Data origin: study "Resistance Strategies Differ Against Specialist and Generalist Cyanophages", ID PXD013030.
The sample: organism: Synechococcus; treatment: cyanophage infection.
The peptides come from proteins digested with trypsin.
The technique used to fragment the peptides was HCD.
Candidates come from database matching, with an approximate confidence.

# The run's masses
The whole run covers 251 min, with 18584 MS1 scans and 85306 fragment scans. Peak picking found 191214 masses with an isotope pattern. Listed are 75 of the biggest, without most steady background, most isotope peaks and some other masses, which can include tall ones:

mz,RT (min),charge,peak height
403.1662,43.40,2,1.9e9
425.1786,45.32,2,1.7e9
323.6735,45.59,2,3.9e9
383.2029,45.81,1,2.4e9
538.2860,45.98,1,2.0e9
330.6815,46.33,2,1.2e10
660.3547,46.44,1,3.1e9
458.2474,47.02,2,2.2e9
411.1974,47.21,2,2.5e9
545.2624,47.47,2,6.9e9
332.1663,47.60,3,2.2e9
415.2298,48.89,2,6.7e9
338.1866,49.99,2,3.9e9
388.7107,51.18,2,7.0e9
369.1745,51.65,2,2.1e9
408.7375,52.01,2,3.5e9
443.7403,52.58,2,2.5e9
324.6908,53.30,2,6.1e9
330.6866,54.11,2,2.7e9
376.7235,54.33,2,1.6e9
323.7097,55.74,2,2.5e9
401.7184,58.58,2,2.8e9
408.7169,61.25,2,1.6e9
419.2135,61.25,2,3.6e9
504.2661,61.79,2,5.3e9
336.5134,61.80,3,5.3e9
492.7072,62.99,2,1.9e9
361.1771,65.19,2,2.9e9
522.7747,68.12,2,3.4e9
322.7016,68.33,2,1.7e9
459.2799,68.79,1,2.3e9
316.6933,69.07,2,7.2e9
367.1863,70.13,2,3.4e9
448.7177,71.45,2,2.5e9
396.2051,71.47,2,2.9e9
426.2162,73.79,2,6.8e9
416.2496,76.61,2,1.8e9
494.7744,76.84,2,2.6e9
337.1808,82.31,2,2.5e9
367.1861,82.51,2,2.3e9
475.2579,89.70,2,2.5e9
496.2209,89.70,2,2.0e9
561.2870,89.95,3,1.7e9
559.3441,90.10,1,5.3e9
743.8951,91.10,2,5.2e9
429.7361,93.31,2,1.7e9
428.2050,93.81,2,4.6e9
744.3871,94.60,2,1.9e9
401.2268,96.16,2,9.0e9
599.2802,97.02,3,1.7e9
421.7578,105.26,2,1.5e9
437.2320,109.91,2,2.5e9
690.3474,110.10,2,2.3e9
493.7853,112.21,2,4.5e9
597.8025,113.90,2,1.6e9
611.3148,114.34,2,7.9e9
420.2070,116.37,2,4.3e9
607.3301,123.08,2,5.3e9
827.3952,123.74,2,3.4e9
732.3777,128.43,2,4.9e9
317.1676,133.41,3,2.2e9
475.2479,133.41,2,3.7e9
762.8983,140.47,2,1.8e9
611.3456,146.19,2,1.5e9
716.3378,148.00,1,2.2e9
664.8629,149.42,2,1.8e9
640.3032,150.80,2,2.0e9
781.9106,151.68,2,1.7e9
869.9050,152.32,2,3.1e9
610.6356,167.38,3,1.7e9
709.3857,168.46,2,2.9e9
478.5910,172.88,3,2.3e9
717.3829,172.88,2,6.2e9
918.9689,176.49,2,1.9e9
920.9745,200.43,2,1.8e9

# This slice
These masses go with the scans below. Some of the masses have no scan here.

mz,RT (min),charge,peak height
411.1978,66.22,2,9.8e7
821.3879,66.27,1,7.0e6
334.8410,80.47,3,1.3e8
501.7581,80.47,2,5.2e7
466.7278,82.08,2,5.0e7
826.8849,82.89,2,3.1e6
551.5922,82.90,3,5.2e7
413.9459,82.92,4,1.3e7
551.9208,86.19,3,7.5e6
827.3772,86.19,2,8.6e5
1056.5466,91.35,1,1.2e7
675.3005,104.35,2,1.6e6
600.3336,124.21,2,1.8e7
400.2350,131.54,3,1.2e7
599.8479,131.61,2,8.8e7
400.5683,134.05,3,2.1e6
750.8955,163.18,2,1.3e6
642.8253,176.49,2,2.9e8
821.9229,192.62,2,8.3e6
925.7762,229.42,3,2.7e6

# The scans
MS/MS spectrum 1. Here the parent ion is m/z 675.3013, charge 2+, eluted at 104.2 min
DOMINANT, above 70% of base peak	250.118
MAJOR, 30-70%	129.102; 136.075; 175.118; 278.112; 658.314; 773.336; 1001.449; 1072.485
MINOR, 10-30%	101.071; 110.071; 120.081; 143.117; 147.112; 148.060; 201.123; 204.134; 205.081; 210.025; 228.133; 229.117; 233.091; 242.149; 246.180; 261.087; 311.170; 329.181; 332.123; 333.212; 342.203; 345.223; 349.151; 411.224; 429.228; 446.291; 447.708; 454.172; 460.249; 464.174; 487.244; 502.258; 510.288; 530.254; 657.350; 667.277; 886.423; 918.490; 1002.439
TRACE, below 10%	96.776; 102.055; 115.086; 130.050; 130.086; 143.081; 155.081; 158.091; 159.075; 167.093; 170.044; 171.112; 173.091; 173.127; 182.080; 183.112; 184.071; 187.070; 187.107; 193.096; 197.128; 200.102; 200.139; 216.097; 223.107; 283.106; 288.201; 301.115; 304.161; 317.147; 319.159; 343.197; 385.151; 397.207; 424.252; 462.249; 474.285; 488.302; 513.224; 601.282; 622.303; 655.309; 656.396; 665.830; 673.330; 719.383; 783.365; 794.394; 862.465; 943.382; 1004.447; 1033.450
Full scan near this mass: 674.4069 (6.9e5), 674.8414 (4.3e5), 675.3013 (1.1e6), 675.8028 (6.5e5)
Candidate sequences:
1. NYADIDGAPEER (99%)
Annotated peaks: 102.055 (E immonium), 136.075 (Y immonium), 158.091 (y1-NH3), 159.075 (internal AD-CO), 175.118 (y1), 187.070 (internal AD), 201.123 (internal DI-CO), 229.117 (internal DI), 250.118 (a2), 261.087 (b2-NH3), 278.112 (b2), 304.161 (y2), 332.123 (b3-NH3), 349.151 (b3), 464.174 (b4), 513.224 (y4-NH3), 530.254 (y4), 658.314 (y6), 773.336 (y7), 886.423 (y8), 1001.449 (y9), 1072.485 (y10)

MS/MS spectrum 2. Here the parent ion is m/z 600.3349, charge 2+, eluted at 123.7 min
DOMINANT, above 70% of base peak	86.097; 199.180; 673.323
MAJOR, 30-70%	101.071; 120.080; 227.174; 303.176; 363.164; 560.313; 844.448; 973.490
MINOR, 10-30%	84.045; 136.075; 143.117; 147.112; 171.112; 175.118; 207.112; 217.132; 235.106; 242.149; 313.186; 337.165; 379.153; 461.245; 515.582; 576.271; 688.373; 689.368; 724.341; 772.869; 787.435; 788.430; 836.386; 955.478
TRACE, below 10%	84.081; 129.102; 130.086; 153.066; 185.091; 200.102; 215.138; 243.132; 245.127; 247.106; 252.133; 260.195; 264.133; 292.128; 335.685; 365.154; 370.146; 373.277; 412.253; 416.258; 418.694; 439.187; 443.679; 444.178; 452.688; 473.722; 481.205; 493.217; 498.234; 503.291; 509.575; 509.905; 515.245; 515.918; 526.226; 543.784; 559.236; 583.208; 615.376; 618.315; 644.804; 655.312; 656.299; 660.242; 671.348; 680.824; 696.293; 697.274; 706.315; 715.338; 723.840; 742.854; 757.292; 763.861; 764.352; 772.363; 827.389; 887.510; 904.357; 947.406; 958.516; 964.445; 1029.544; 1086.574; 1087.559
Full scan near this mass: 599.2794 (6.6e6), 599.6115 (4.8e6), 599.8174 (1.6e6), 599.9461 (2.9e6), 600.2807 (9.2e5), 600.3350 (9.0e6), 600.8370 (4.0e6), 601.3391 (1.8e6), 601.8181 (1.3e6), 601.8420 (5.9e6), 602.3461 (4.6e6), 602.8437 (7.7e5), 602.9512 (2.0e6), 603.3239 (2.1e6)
Candidate sequences:
1. AVAAVVASLN[+0.9840]QR (45%)
2. something unlisted (55%)
Annotated peaks: 84.045 (Q-NH3 immonium), 86.097 (L/I immonium), 101.071 (Q immonium), 143.117 (a2), 171.112 (b2), 175.118 (y1), 242.149 (b3), 303.176 (y2), 313.186 (b4), 412.253 (b5), 618.315 (y5), 671.348 (y6-H2O), 788.430 (y7), 958.516 (y9)

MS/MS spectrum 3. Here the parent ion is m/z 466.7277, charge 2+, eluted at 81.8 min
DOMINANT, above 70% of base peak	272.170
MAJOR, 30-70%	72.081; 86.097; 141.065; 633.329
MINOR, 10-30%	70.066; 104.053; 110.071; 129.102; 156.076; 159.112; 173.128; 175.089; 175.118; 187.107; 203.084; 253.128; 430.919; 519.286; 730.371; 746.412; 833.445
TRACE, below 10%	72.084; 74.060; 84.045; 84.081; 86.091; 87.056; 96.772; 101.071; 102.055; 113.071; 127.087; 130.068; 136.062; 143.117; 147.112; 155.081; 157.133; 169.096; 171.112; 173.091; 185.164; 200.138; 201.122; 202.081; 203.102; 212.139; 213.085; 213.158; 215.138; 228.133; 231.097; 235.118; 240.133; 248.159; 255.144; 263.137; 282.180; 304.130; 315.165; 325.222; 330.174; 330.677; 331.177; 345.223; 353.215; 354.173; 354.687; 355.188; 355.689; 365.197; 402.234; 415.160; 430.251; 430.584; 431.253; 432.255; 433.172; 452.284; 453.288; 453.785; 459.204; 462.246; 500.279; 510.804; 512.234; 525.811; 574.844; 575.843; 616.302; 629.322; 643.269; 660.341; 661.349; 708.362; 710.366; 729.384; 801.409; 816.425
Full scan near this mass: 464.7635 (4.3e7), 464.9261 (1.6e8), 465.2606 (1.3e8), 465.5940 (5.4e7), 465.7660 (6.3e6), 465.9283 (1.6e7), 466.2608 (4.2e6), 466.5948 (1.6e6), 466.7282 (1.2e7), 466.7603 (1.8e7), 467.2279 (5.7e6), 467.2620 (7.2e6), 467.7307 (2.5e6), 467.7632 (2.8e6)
Candidate sequences:
1. MATEIDPR (99%)
Annotated peaks: 70.066 (P immonium), 74.060 (T immonium), 84.045 (E-H2O immonium), 86.097 (L/I immonium), 102.055 (E immonium), 104.053 (M immonium), 175.089 (a2), 175.118 (y1), 203.084 (b2), 255.144 (y2-NH3), 272.170 (y2), 304.130 (b3), 315.165 (y5(2+)), 415.160 (b4-H2O), 433.172 (b4), 459.204 (internal TEID), 500.279 (y4), 629.322 (y5), 643.269 (b6-H2O), 730.371 (y6), 801.409 (y7)

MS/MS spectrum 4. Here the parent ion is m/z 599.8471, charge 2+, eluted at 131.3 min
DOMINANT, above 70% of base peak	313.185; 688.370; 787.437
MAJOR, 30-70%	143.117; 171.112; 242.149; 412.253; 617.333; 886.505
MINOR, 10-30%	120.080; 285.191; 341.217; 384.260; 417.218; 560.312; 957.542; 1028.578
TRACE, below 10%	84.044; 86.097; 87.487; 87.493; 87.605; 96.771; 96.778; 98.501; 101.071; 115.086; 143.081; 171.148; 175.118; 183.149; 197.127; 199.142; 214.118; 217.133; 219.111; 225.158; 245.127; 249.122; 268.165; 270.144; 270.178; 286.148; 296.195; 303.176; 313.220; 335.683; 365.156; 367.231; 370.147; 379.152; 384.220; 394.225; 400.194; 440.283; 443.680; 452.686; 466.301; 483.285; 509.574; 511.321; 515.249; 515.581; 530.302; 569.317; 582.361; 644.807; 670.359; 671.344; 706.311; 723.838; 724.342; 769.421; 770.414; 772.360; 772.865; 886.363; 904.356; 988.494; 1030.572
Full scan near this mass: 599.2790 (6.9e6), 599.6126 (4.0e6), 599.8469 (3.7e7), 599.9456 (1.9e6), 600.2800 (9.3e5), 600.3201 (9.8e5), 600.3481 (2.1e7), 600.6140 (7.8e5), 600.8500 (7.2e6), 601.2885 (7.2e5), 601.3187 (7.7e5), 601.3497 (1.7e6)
Candidate sequences:
1. AVAAVVASLNQR (99%)
Annotated peaks: 84.044 (Q-NH3 immonium), 86.097 (L/I immonium), 101.071 (Q immonium), 115.086 (internal AA-CO), 143.081 (internal AA), 143.117 (a2), 171.112 (b2), 171.148 (internal VV-CO), 175.118 (y1), 199.142 (internal VV), 242.149 (b3), 270.178 (internal AVV), 285.191 (a4), 286.148 (y2-NH3), 303.176 (y2), 313.185 (b4), 335.683 (y6-H2O(2+)), 341.217 (internal VAAV), 384.260 (a5), 394.225 (y7(2+)), 400.194 (y3-NH3), 412.253 (b5), 417.218 (y3), 511.321 (b6), 530.302 (y4), 582.361 (b7), 617.333 (y5), 670.359 (y6-H2O), 671.344 (y6-NH3), 688.370 (y6), 769.421 (y7-H2O), 770.414 (y7-NH3), 787.437 (y7), 886.505 (y8), 957.542 (y9), 1028.578 (y10)

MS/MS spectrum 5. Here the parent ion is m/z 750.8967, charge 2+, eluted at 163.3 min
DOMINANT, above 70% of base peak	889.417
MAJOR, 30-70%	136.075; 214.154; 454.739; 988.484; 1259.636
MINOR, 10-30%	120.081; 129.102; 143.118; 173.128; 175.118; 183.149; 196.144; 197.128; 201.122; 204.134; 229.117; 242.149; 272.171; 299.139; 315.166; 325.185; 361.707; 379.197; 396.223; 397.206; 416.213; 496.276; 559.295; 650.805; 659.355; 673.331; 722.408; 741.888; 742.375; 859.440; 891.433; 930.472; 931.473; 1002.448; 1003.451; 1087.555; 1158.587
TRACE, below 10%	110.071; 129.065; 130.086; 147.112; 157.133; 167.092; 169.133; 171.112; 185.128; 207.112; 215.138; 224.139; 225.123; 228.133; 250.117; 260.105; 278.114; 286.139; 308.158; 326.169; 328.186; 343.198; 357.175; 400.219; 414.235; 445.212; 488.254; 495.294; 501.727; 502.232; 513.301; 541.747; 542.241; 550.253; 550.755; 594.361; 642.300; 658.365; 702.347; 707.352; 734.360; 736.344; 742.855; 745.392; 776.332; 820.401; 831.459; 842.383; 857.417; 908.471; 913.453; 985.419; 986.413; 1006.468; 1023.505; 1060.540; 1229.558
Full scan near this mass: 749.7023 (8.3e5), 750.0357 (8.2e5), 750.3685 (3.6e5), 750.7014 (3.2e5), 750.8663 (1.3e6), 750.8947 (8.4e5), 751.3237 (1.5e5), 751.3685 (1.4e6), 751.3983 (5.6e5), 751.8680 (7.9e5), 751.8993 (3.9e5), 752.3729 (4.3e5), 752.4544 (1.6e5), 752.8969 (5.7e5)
Candidate sequences:
1. QITAVVPYYGYAR (99%)
Annotated peaks: 136.075 (Y immonium), 175.118 (y1), 214.154 (a2), 224.139 (b2-H2O), 225.123 (b2-NH3), 242.149 (b2), 325.185 (b3-H2O), 326.169 (b3-NH3), 343.198 (b3), 396.223 (b4-H2O), 397.206 (b4-NH3), 414.235 (b4), 445.212 (y7(2+)), 495.294 (b5-H2O), 496.276 (b5-NH3), 513.301 (b5), 594.361 (b6-H2O), 741.888 (prec-H2O(2+)), 742.375 (prec-NH3(2+)), 889.417 (y7), 988.484 (y8), 1087.555 (y9), 1158.587 (y10), 1259.636 (y11)

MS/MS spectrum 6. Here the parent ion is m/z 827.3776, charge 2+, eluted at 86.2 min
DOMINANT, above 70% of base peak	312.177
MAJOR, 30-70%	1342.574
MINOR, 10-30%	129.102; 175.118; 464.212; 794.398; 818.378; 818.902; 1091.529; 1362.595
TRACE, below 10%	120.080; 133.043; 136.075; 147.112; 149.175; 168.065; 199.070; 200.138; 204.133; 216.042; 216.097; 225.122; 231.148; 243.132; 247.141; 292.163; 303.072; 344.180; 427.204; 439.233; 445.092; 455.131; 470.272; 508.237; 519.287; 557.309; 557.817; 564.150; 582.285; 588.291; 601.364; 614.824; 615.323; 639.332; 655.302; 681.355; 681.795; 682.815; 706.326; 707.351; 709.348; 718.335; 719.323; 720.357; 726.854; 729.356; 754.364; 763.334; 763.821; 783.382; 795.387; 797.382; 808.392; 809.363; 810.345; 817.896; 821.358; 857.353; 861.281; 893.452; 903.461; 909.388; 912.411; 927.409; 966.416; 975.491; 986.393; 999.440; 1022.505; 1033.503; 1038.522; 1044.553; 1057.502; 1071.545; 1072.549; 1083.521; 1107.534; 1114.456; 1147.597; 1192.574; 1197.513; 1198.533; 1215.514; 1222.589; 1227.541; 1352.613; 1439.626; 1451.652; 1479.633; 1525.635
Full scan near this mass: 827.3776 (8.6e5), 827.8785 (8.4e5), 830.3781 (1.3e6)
Candidate sequences:
1. KYFSESDEQIN[+0.9840]HR (99%)
Annotated peaks: 120.080 (F immonium), 136.075 (Y immonium), 175.118 (y1), 292.163 (b2), 312.177 (y2), 427.204 (y3), 439.233 (b3), 655.302 (b5), 681.795 (y11(2+)), 763.334 (y12(2+)), 797.382 (y6), 818.378 (prec-H2O(2+)), 857.353 (b7), 912.411 (y7), 986.393 (b8), 999.440 (y8), 1114.456 (b9), 1197.513 (y10-H2O), 1215.514 (y10), 1227.541 (b10), 1342.574 (b11), 1362.595 (y11), 1479.633 (b12), 1525.635 (y12)

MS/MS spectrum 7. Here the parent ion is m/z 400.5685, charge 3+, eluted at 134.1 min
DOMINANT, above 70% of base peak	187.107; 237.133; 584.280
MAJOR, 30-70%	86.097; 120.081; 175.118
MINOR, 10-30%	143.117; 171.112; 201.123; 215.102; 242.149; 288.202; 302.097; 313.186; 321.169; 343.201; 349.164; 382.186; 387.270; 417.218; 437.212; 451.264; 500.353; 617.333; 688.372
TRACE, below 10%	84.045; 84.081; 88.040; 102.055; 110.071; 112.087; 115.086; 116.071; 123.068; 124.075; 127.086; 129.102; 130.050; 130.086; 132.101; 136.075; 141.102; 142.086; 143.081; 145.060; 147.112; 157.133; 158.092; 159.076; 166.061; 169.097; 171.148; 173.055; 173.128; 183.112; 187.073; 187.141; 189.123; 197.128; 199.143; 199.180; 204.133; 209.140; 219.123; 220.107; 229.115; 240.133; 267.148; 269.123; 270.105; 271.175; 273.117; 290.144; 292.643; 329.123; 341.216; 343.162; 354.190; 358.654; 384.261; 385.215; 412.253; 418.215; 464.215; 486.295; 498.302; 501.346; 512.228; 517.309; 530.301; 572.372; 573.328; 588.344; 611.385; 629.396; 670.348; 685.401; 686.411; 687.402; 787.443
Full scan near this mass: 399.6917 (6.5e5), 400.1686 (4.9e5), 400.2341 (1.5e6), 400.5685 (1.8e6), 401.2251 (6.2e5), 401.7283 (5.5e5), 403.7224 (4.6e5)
Candidate sequences:
1. AVAAVVASLNQR picked at isotope +1 (99%)
Annotated peaks: 84.045 (Q-NH3 immonium), 86.097 (L/I immonium), 112.087 (R-NH3 immonium), 143.117 (a2), 158.092 (y1-NH3), 171.112 (b2), 175.118 (y1), 242.149 (b3), 313.186 (b4), 341.216 (internal VAAV), 384.261 (a5), 385.215 (y7-H2O(2+)), 412.253 (b5), 417.218 (y3), 530.301 (y4), 617.333 (y5), 688.372 (y6), 787.443 (y7)

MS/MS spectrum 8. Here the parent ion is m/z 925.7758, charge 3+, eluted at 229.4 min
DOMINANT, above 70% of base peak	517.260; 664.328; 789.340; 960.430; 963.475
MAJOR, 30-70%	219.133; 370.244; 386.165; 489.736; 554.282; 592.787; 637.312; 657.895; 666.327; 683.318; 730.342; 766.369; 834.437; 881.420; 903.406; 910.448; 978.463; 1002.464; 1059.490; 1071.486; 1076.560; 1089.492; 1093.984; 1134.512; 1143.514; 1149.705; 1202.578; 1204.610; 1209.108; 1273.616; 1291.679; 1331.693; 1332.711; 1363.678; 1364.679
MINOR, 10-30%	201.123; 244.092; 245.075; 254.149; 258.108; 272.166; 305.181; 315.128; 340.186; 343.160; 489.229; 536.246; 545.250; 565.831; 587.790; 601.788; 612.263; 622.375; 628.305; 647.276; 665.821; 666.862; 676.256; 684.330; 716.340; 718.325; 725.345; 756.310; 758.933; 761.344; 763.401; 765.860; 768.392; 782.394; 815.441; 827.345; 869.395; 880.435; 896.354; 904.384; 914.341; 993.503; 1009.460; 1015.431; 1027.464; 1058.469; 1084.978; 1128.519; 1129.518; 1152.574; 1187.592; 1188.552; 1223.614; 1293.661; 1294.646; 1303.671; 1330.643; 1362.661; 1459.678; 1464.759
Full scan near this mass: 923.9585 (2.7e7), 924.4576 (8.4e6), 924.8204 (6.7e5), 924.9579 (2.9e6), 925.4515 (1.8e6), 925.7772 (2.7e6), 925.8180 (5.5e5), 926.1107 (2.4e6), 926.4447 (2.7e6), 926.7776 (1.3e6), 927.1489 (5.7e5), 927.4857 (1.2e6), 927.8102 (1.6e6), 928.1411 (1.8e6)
Candidate sequences:
1. DQVM[+15.9949]EGIPELVDEVQIEAVFPDGTK picked at isotope +1 (90%)
Annotated peaks: 244.092 (b2), 305.181 (y3), 340.186 (internal IPE), 343.160 (b3), 517.260 (y5), 554.282 (internal PELVD), 612.263 (b6-CH4SO), 664.328 (y6), 676.256 (b6), 683.318 (internal PELVDE), 725.345 (b7-CH4SO), 761.344 (a7), 763.401 (y7), 765.860 (y14-NH3(2+)), 766.369 (y14-NH3(2+) isotope), 789.340 (b7), 834.437 (y8), 963.475 (y9), 993.503 (y18(2+)), 1015.431 (b9), 1076.560 (y10), 1128.519 (b10), 1129.518 (b10 isotope), 1187.592 (y11-NH3), 1204.610 (y11)

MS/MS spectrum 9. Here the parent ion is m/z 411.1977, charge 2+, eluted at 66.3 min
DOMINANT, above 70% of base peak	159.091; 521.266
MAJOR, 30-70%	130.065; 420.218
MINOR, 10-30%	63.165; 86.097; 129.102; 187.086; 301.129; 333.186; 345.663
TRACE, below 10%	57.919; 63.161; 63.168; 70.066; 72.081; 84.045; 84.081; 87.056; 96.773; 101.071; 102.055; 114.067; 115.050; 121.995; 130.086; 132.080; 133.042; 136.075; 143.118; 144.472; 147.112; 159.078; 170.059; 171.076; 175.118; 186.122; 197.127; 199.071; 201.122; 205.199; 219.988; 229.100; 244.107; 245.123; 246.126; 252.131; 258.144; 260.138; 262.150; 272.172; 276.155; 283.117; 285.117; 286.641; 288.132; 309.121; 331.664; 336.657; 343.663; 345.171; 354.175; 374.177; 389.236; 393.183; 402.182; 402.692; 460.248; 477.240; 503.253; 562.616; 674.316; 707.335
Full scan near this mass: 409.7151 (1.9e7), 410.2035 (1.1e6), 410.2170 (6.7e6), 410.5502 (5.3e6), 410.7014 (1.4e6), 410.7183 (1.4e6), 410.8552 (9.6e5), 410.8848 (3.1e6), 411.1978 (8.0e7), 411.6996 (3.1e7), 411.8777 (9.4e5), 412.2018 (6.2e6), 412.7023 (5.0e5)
Candidate sequences:
1. GGWTSASR (99%)
Annotated peaks: 87.056 (a2), 115.050 (b2), 159.078 (internal SA), 159.091 (W immonium), 175.118 (y1), 244.107 (internal GW), 245.123 (y2-NH3), 252.131 (y5-H2O(2+)), 260.138 (internal WT-CO), 262.150 (y2), 283.117 (b3-H2O), 288.132 (internal WT), 301.129 (b3), 333.186 (y3), 345.171 (y6-H2O(2+)), 345.663 (y6-NH3(2+)), 354.175 (y6(2+)), 374.177 (y7-NH3(2+)), 420.218 (y4), 503.253 (y5-H2O), 521.266 (y5), 707.335 (y6)

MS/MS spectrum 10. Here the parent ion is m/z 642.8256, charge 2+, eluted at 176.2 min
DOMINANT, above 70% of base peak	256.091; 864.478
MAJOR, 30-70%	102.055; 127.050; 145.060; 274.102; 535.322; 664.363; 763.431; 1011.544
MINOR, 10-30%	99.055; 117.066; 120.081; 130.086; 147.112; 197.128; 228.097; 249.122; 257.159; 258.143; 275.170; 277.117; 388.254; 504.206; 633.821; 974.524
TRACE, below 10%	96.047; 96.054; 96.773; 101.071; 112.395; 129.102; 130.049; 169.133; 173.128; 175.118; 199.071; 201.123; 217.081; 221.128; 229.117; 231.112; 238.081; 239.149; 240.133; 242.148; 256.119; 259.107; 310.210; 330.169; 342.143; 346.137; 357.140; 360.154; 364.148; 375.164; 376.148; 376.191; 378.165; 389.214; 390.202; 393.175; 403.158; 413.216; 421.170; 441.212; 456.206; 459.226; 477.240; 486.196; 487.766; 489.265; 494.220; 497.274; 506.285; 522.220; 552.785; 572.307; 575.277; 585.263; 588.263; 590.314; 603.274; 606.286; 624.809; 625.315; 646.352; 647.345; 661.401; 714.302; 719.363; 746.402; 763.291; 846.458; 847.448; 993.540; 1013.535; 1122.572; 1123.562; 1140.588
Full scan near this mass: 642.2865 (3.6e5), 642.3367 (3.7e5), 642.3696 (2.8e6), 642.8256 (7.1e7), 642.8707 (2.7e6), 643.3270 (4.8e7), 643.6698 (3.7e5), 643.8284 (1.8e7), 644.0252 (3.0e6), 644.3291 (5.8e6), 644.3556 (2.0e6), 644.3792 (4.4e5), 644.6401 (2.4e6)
Candidate sequences:
1. GSEFTVEFLQK (99%)
Annotated peaks: 101.071 (Q immonium), 102.055 (E immonium), 117.066 (a2), 120.081 (F immonium), 127.050 (b2-H2O), 129.102 (y1-H2O), 130.086 (y1-NH3), 145.060 (b2), 147.112 (y1), 173.128 (internal TV-CO), 199.071 (internal SE-H2O), 201.123 (internal TV), 217.081 (internal SE), 221.128 (internal FT-CO), 229.117 (internal VE), 231.112 (internal FT-H2O), 242.148 (internal LQ), 249.122 (internal FT), 256.091 (b3-H2O), 257.159 (y2-H2O), 258.143 (y2-NH3), 259.107 (internal EF-H2O), 274.102 (b3), 275.170 (y2), 277.117 (internal EF), 346.137 (internal SEF-H2O), 360.154 (internal EFT-H2O), 364.148 (internal SEF), 378.165 (internal EFT), 388.254 (y3), 389.214 (internal FLQ), 390.202 (internal EFL), 393.175 (a4), 403.158 (b4-H2O), 421.170 (b4), 489.265 (internal VEFL), 494.220 (a5), 497.274 (y8-H2O(2+)), 504.206 (b5-H2O), 522.220 (b5), 535.322 (y4), 603.274 (b6-H2O), 633.821 (prec-H2O(2+)), 646.352 (y5-H2O), 664.363 (y5), 746.402 (y6-NH3), 763.431 (y6), 847.448 (y7-NH3), 864.478 (y7), 993.540 (y8-H2O), 1011.544 (y8), 1122.572 (y9-H2O), 1123.562 (y9-NH3), 1140.588 (y9)

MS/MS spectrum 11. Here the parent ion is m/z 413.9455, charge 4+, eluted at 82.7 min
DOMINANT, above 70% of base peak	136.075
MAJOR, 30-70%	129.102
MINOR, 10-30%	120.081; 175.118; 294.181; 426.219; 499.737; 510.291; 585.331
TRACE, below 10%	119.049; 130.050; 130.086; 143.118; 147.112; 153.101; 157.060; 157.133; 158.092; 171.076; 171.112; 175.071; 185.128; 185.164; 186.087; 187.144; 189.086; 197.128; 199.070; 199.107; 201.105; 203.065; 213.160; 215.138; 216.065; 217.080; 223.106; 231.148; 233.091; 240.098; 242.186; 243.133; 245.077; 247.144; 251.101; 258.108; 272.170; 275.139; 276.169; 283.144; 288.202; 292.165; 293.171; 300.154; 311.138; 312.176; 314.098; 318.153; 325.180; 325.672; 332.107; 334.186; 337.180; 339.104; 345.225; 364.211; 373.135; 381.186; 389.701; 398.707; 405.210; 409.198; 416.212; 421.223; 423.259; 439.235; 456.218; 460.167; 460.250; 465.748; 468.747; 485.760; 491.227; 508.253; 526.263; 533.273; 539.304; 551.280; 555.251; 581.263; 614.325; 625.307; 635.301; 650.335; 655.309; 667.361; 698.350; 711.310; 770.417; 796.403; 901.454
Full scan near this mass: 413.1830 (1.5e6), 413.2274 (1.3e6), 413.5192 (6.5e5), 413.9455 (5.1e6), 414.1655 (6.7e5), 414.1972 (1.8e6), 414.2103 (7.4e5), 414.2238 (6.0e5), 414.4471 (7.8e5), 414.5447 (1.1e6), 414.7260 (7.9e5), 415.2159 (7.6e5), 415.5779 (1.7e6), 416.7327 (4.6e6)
Compared with scan 6, this peptide measures about 0.99 Da lighter. Recurring here: scan 6's b2, b3, b5, y1 and y2. Moved by the same mass: that scan's y3 to 426.219, y6 to 796.403.
Candidate sequences:
1. KYFSESDEQINHR (99%)
Annotated peaks: 120.081 (F immonium), 136.075 (Y immonium), 158.092 (y1-NH3), 175.071 (internal SD-CO), 175.118 (y1), 189.086 (internal SE-CO), 199.070 (internal SE-H2O), 203.065 (internal SD), 217.080 (internal SE), 240.098 (internal EQ-H2O), 245.077 (internal DE), 258.108 (internal EQ), 275.139 (b2-NH3), 283.144 (internal YF-CO), 292.165 (b2), 311.138 (internal YF), 312.176 (y2), 314.098 (internal ESD-H2O), 325.672 (y5-NH3(2+)), 332.107 (internal ESD), 334.186 (y5(2+)), 373.135 (internal DEQ), 389.701 (y6-H2O(2+)), 398.707 (y6(2+)), 409.198 (y3-NH3), 421.223 (b3-H2O), 426.219 (y3), 439.235 (b3), 456.218 (y7(2+)), 460.167 (internal SDEQ), 491.227 (y8-NH3(2+)), 499.737 (y8(2+)), 508.253 (b4-H2O), 526.263 (b4), 539.304 (y4), 555.251 (y9-H2O(2+)), 650.335 (y5-NH3), 655.309 (b5), 667.361 (y5), 796.403 (y6)

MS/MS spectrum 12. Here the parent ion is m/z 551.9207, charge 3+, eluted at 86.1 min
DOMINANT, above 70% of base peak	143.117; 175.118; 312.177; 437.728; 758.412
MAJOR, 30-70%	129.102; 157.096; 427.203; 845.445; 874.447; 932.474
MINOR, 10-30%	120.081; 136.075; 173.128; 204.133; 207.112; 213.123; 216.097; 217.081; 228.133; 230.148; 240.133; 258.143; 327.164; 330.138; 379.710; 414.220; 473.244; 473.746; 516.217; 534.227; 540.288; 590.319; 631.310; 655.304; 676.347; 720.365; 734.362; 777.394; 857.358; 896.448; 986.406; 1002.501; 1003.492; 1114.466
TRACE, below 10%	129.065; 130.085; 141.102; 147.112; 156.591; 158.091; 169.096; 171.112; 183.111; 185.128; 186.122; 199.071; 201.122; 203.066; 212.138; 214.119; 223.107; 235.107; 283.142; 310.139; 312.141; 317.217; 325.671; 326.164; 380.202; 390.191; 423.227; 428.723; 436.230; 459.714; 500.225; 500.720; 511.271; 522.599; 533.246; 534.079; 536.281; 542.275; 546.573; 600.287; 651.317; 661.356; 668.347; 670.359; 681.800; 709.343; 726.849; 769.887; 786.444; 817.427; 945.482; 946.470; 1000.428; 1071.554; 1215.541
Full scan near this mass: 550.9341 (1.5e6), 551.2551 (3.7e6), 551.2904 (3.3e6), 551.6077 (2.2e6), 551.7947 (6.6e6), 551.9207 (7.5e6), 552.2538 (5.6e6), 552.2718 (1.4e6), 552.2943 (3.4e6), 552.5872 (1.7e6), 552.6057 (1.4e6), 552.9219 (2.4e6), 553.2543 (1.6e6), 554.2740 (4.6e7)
Same neutral mass as scan 6, at another charge and at about the same time. Shared peaks include that scan's b5, b7, b8, b9, y1, y2, y3 and y11(2+).
Candidate sequences:
1. KYFSESDEQIN[+0.9840]HR (99%)
Annotated peaks: 120.081 (F immonium), 136.075 (Y immonium), 156.591 (y2(2+)), 158.091 (y1-NH3), 175.118 (y1), 312.177 (y2), 326.164 (y5-NH3(2+)), 390.191 (y6-H2O(2+)), 427.203 (y3), 500.225 (y8(2+)), 540.288 (y4), 651.317 (y5-NH3), 655.304 (b5), 668.347 (y5), 681.800 (y11(2+)), 857.358 (b7), 986.406 (b8), 1114.466 (b9)

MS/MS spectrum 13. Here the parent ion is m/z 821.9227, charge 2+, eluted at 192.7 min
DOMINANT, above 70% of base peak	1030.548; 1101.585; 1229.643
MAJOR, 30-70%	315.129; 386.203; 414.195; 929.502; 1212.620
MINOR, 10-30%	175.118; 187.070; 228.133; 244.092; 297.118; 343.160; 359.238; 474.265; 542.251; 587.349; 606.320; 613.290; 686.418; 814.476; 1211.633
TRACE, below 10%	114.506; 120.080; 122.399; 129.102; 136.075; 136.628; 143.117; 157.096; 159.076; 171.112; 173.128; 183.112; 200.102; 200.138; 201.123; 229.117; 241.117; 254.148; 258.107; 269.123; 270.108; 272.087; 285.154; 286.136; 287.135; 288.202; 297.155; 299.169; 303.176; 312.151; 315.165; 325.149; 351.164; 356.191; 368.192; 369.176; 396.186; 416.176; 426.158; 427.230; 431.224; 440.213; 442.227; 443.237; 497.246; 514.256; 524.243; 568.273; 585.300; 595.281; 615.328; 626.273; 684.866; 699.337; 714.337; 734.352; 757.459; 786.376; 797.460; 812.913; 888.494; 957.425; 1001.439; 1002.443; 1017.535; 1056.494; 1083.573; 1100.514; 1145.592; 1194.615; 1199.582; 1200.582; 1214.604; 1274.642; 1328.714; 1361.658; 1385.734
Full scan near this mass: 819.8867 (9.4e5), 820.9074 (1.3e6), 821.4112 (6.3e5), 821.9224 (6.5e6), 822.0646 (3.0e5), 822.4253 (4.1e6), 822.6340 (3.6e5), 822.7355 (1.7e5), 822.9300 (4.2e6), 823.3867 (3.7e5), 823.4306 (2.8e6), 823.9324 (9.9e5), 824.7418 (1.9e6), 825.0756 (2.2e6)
Candidate sequences:
1. ADAGVQATDQVLDALR (99%)
Annotated peaks: 129.102 (internal GV-CO), 157.096 (internal GV), 159.076 (a2), 175.118 (y1), 187.070 (b2), 200.102 (internal QA), 200.138 (internal VQ-CO), 201.123 (internal LD-CO), 228.133 (internal VQ), 229.117 (internal LD), 244.092 (internal DQ), 258.107 (b3), 285.154 (internal GVQ), 287.135 (a4), 288.202 (y2), 297.118 (b4-H2O), 299.169 (internal VQA), 315.129 (b4), 343.160 (internal DQV), 356.191 (internal AGVQ), 359.238 (y3), 386.203 (a5), 396.186 (b5-H2O), 414.195 (b5), 416.176 (internal QATD), 474.265 (y4), 524.243 (b6-H2O), 542.251 (b6), 585.300 (a7), 587.349 (y5), 595.281 (b7-H2O), 606.320 (y11-H2O(2+)), 613.290 (b7), 615.328 (y11(2+)), 686.418 (y6), 714.337 (b8), 812.913 (prec-H2O(2+)), 814.476 (y7), 929.502 (y8), 957.425 (b10), 1030.548 (y9), 1056.494 (b11), 1083.573 (y10-H2O), 1101.585 (y10), 1211.633 (y11-H2O), 1212.620 (y11-NH3), 1229.643 (y11), 1328.714 (y12), 1385.734 (y13)

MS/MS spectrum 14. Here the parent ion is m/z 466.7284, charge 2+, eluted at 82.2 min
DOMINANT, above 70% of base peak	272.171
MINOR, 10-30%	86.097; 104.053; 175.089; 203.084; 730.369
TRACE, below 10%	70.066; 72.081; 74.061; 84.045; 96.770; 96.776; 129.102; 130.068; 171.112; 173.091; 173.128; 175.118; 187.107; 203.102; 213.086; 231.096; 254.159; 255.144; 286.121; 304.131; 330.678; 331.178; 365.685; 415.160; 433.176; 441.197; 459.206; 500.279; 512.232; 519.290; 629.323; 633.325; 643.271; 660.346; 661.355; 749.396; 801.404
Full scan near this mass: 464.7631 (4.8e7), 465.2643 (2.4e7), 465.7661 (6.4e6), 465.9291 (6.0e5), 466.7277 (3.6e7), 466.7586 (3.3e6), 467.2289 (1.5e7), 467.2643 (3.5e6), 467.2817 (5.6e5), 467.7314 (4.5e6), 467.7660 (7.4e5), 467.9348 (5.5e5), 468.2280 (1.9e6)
Same precursor as scan 3 and at about the same time. Recurring here: that scan's b3, b4, y1, y2, y4, y5, y6 and y7.
Candidate sequences:
1. MATEIDPR (99%)
Annotated peaks: 70.066 (P immonium), 74.061 (T immonium), 84.045 (E-H2O immonium), 86.097 (L/I immonium), 104.053 (M immonium), 173.091 (internal AT), 175.089 (a2), 175.118 (y1), 203.084 (b2), 203.102 (internal TE-CO), 213.086 (internal DP), 231.096 (internal TE), 254.159 (y2-H2O), 255.144 (y2-NH3), 272.171 (y2), 286.121 (b3-H2O), 304.131 (b3), 365.685 (y6(2+)), 415.160 (b4-H2O), 433.176 (b4), 459.206 (internal TEID), 500.279 (y4), 629.323 (y5), 643.271 (b6-H2O), 730.369 (y6), 801.404 (y7)

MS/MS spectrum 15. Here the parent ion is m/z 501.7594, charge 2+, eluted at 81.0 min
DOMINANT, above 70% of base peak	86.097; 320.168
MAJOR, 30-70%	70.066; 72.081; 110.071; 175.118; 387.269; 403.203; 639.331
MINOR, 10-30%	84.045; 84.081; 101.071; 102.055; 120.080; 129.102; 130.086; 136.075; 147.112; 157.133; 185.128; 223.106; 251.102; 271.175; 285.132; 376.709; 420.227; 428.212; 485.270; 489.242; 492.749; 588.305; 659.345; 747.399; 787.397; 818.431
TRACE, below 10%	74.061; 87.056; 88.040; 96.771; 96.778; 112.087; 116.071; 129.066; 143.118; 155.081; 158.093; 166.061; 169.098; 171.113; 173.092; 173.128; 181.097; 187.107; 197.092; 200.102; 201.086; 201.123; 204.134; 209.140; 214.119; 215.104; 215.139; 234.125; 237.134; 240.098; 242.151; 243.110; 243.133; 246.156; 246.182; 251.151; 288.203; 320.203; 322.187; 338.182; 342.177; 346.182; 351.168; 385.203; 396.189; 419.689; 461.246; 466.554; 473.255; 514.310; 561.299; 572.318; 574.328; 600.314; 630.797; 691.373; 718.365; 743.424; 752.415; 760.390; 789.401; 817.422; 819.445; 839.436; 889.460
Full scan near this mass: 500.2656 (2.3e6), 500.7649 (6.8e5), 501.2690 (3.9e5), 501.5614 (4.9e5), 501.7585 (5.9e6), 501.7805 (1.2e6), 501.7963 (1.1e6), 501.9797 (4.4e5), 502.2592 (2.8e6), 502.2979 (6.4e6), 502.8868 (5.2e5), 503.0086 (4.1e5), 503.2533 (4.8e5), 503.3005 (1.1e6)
Candidate sequences:
1. YSIHVGGNR (95%)
Annotated peaks: 72.081 (V immonium), 86.097 (L/I immonium), 87.056 (N immonium), 110.071 (H immonium), 112.087 (R-NH3 immonium), 136.075 (Y immonium), 158.093 (y1-NH3), 173.128 (internal SI-CO), 175.118 (y1), 201.123 (internal SI), 209.140 (internal HV-CO), 214.119 (internal VGG), 223.106 (a2), 237.134 (internal HV), 251.102 (b2), 251.151 (internal IH), 320.168 (y6(2+)), 338.182 (internal SIH), 346.182 (y3), 376.709 (y7(2+)), 403.203 (y4), 420.227 (y8(2+)), 492.749 (prec-H2O(2+)), 572.318 (a5), 600.314 (b5), 639.331 (y6), 752.415 (y7)

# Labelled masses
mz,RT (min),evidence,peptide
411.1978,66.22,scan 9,GGWTSASR
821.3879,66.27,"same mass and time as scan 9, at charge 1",GGWTSASR
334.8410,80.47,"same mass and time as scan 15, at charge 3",YSIHVGGNR
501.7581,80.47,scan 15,YSIHVGGNR
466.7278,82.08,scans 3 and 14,MATEIDPR
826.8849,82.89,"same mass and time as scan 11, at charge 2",KYFSESDEQINHR
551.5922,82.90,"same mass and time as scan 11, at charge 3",KYFSESDEQINHR
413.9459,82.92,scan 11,KYFSESDEQINHR
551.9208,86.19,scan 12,KYFSESDEQIN[+0.9840]HR
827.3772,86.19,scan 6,KYFSESDEQIN[+0.9840]HR
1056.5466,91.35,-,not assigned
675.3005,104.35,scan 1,NYADIDGAPEER
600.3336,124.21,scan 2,AVAAVVASLN[+0.9840]QR (only a guess)
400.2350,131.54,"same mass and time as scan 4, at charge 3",AVAAVVASLNQR
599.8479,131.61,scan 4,AVAAVVASLNQR
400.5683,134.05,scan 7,AVAAVVASLNQR picked at isotope +1
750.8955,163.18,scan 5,QITAVVPYYGYAR
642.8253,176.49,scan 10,GSEFTVEFLQK
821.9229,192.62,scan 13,ADAGVQATDQVLDALR
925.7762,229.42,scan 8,DQVM[+15.9949]EGIPELVDEVQIEAVFPDGTK picked at isotope +1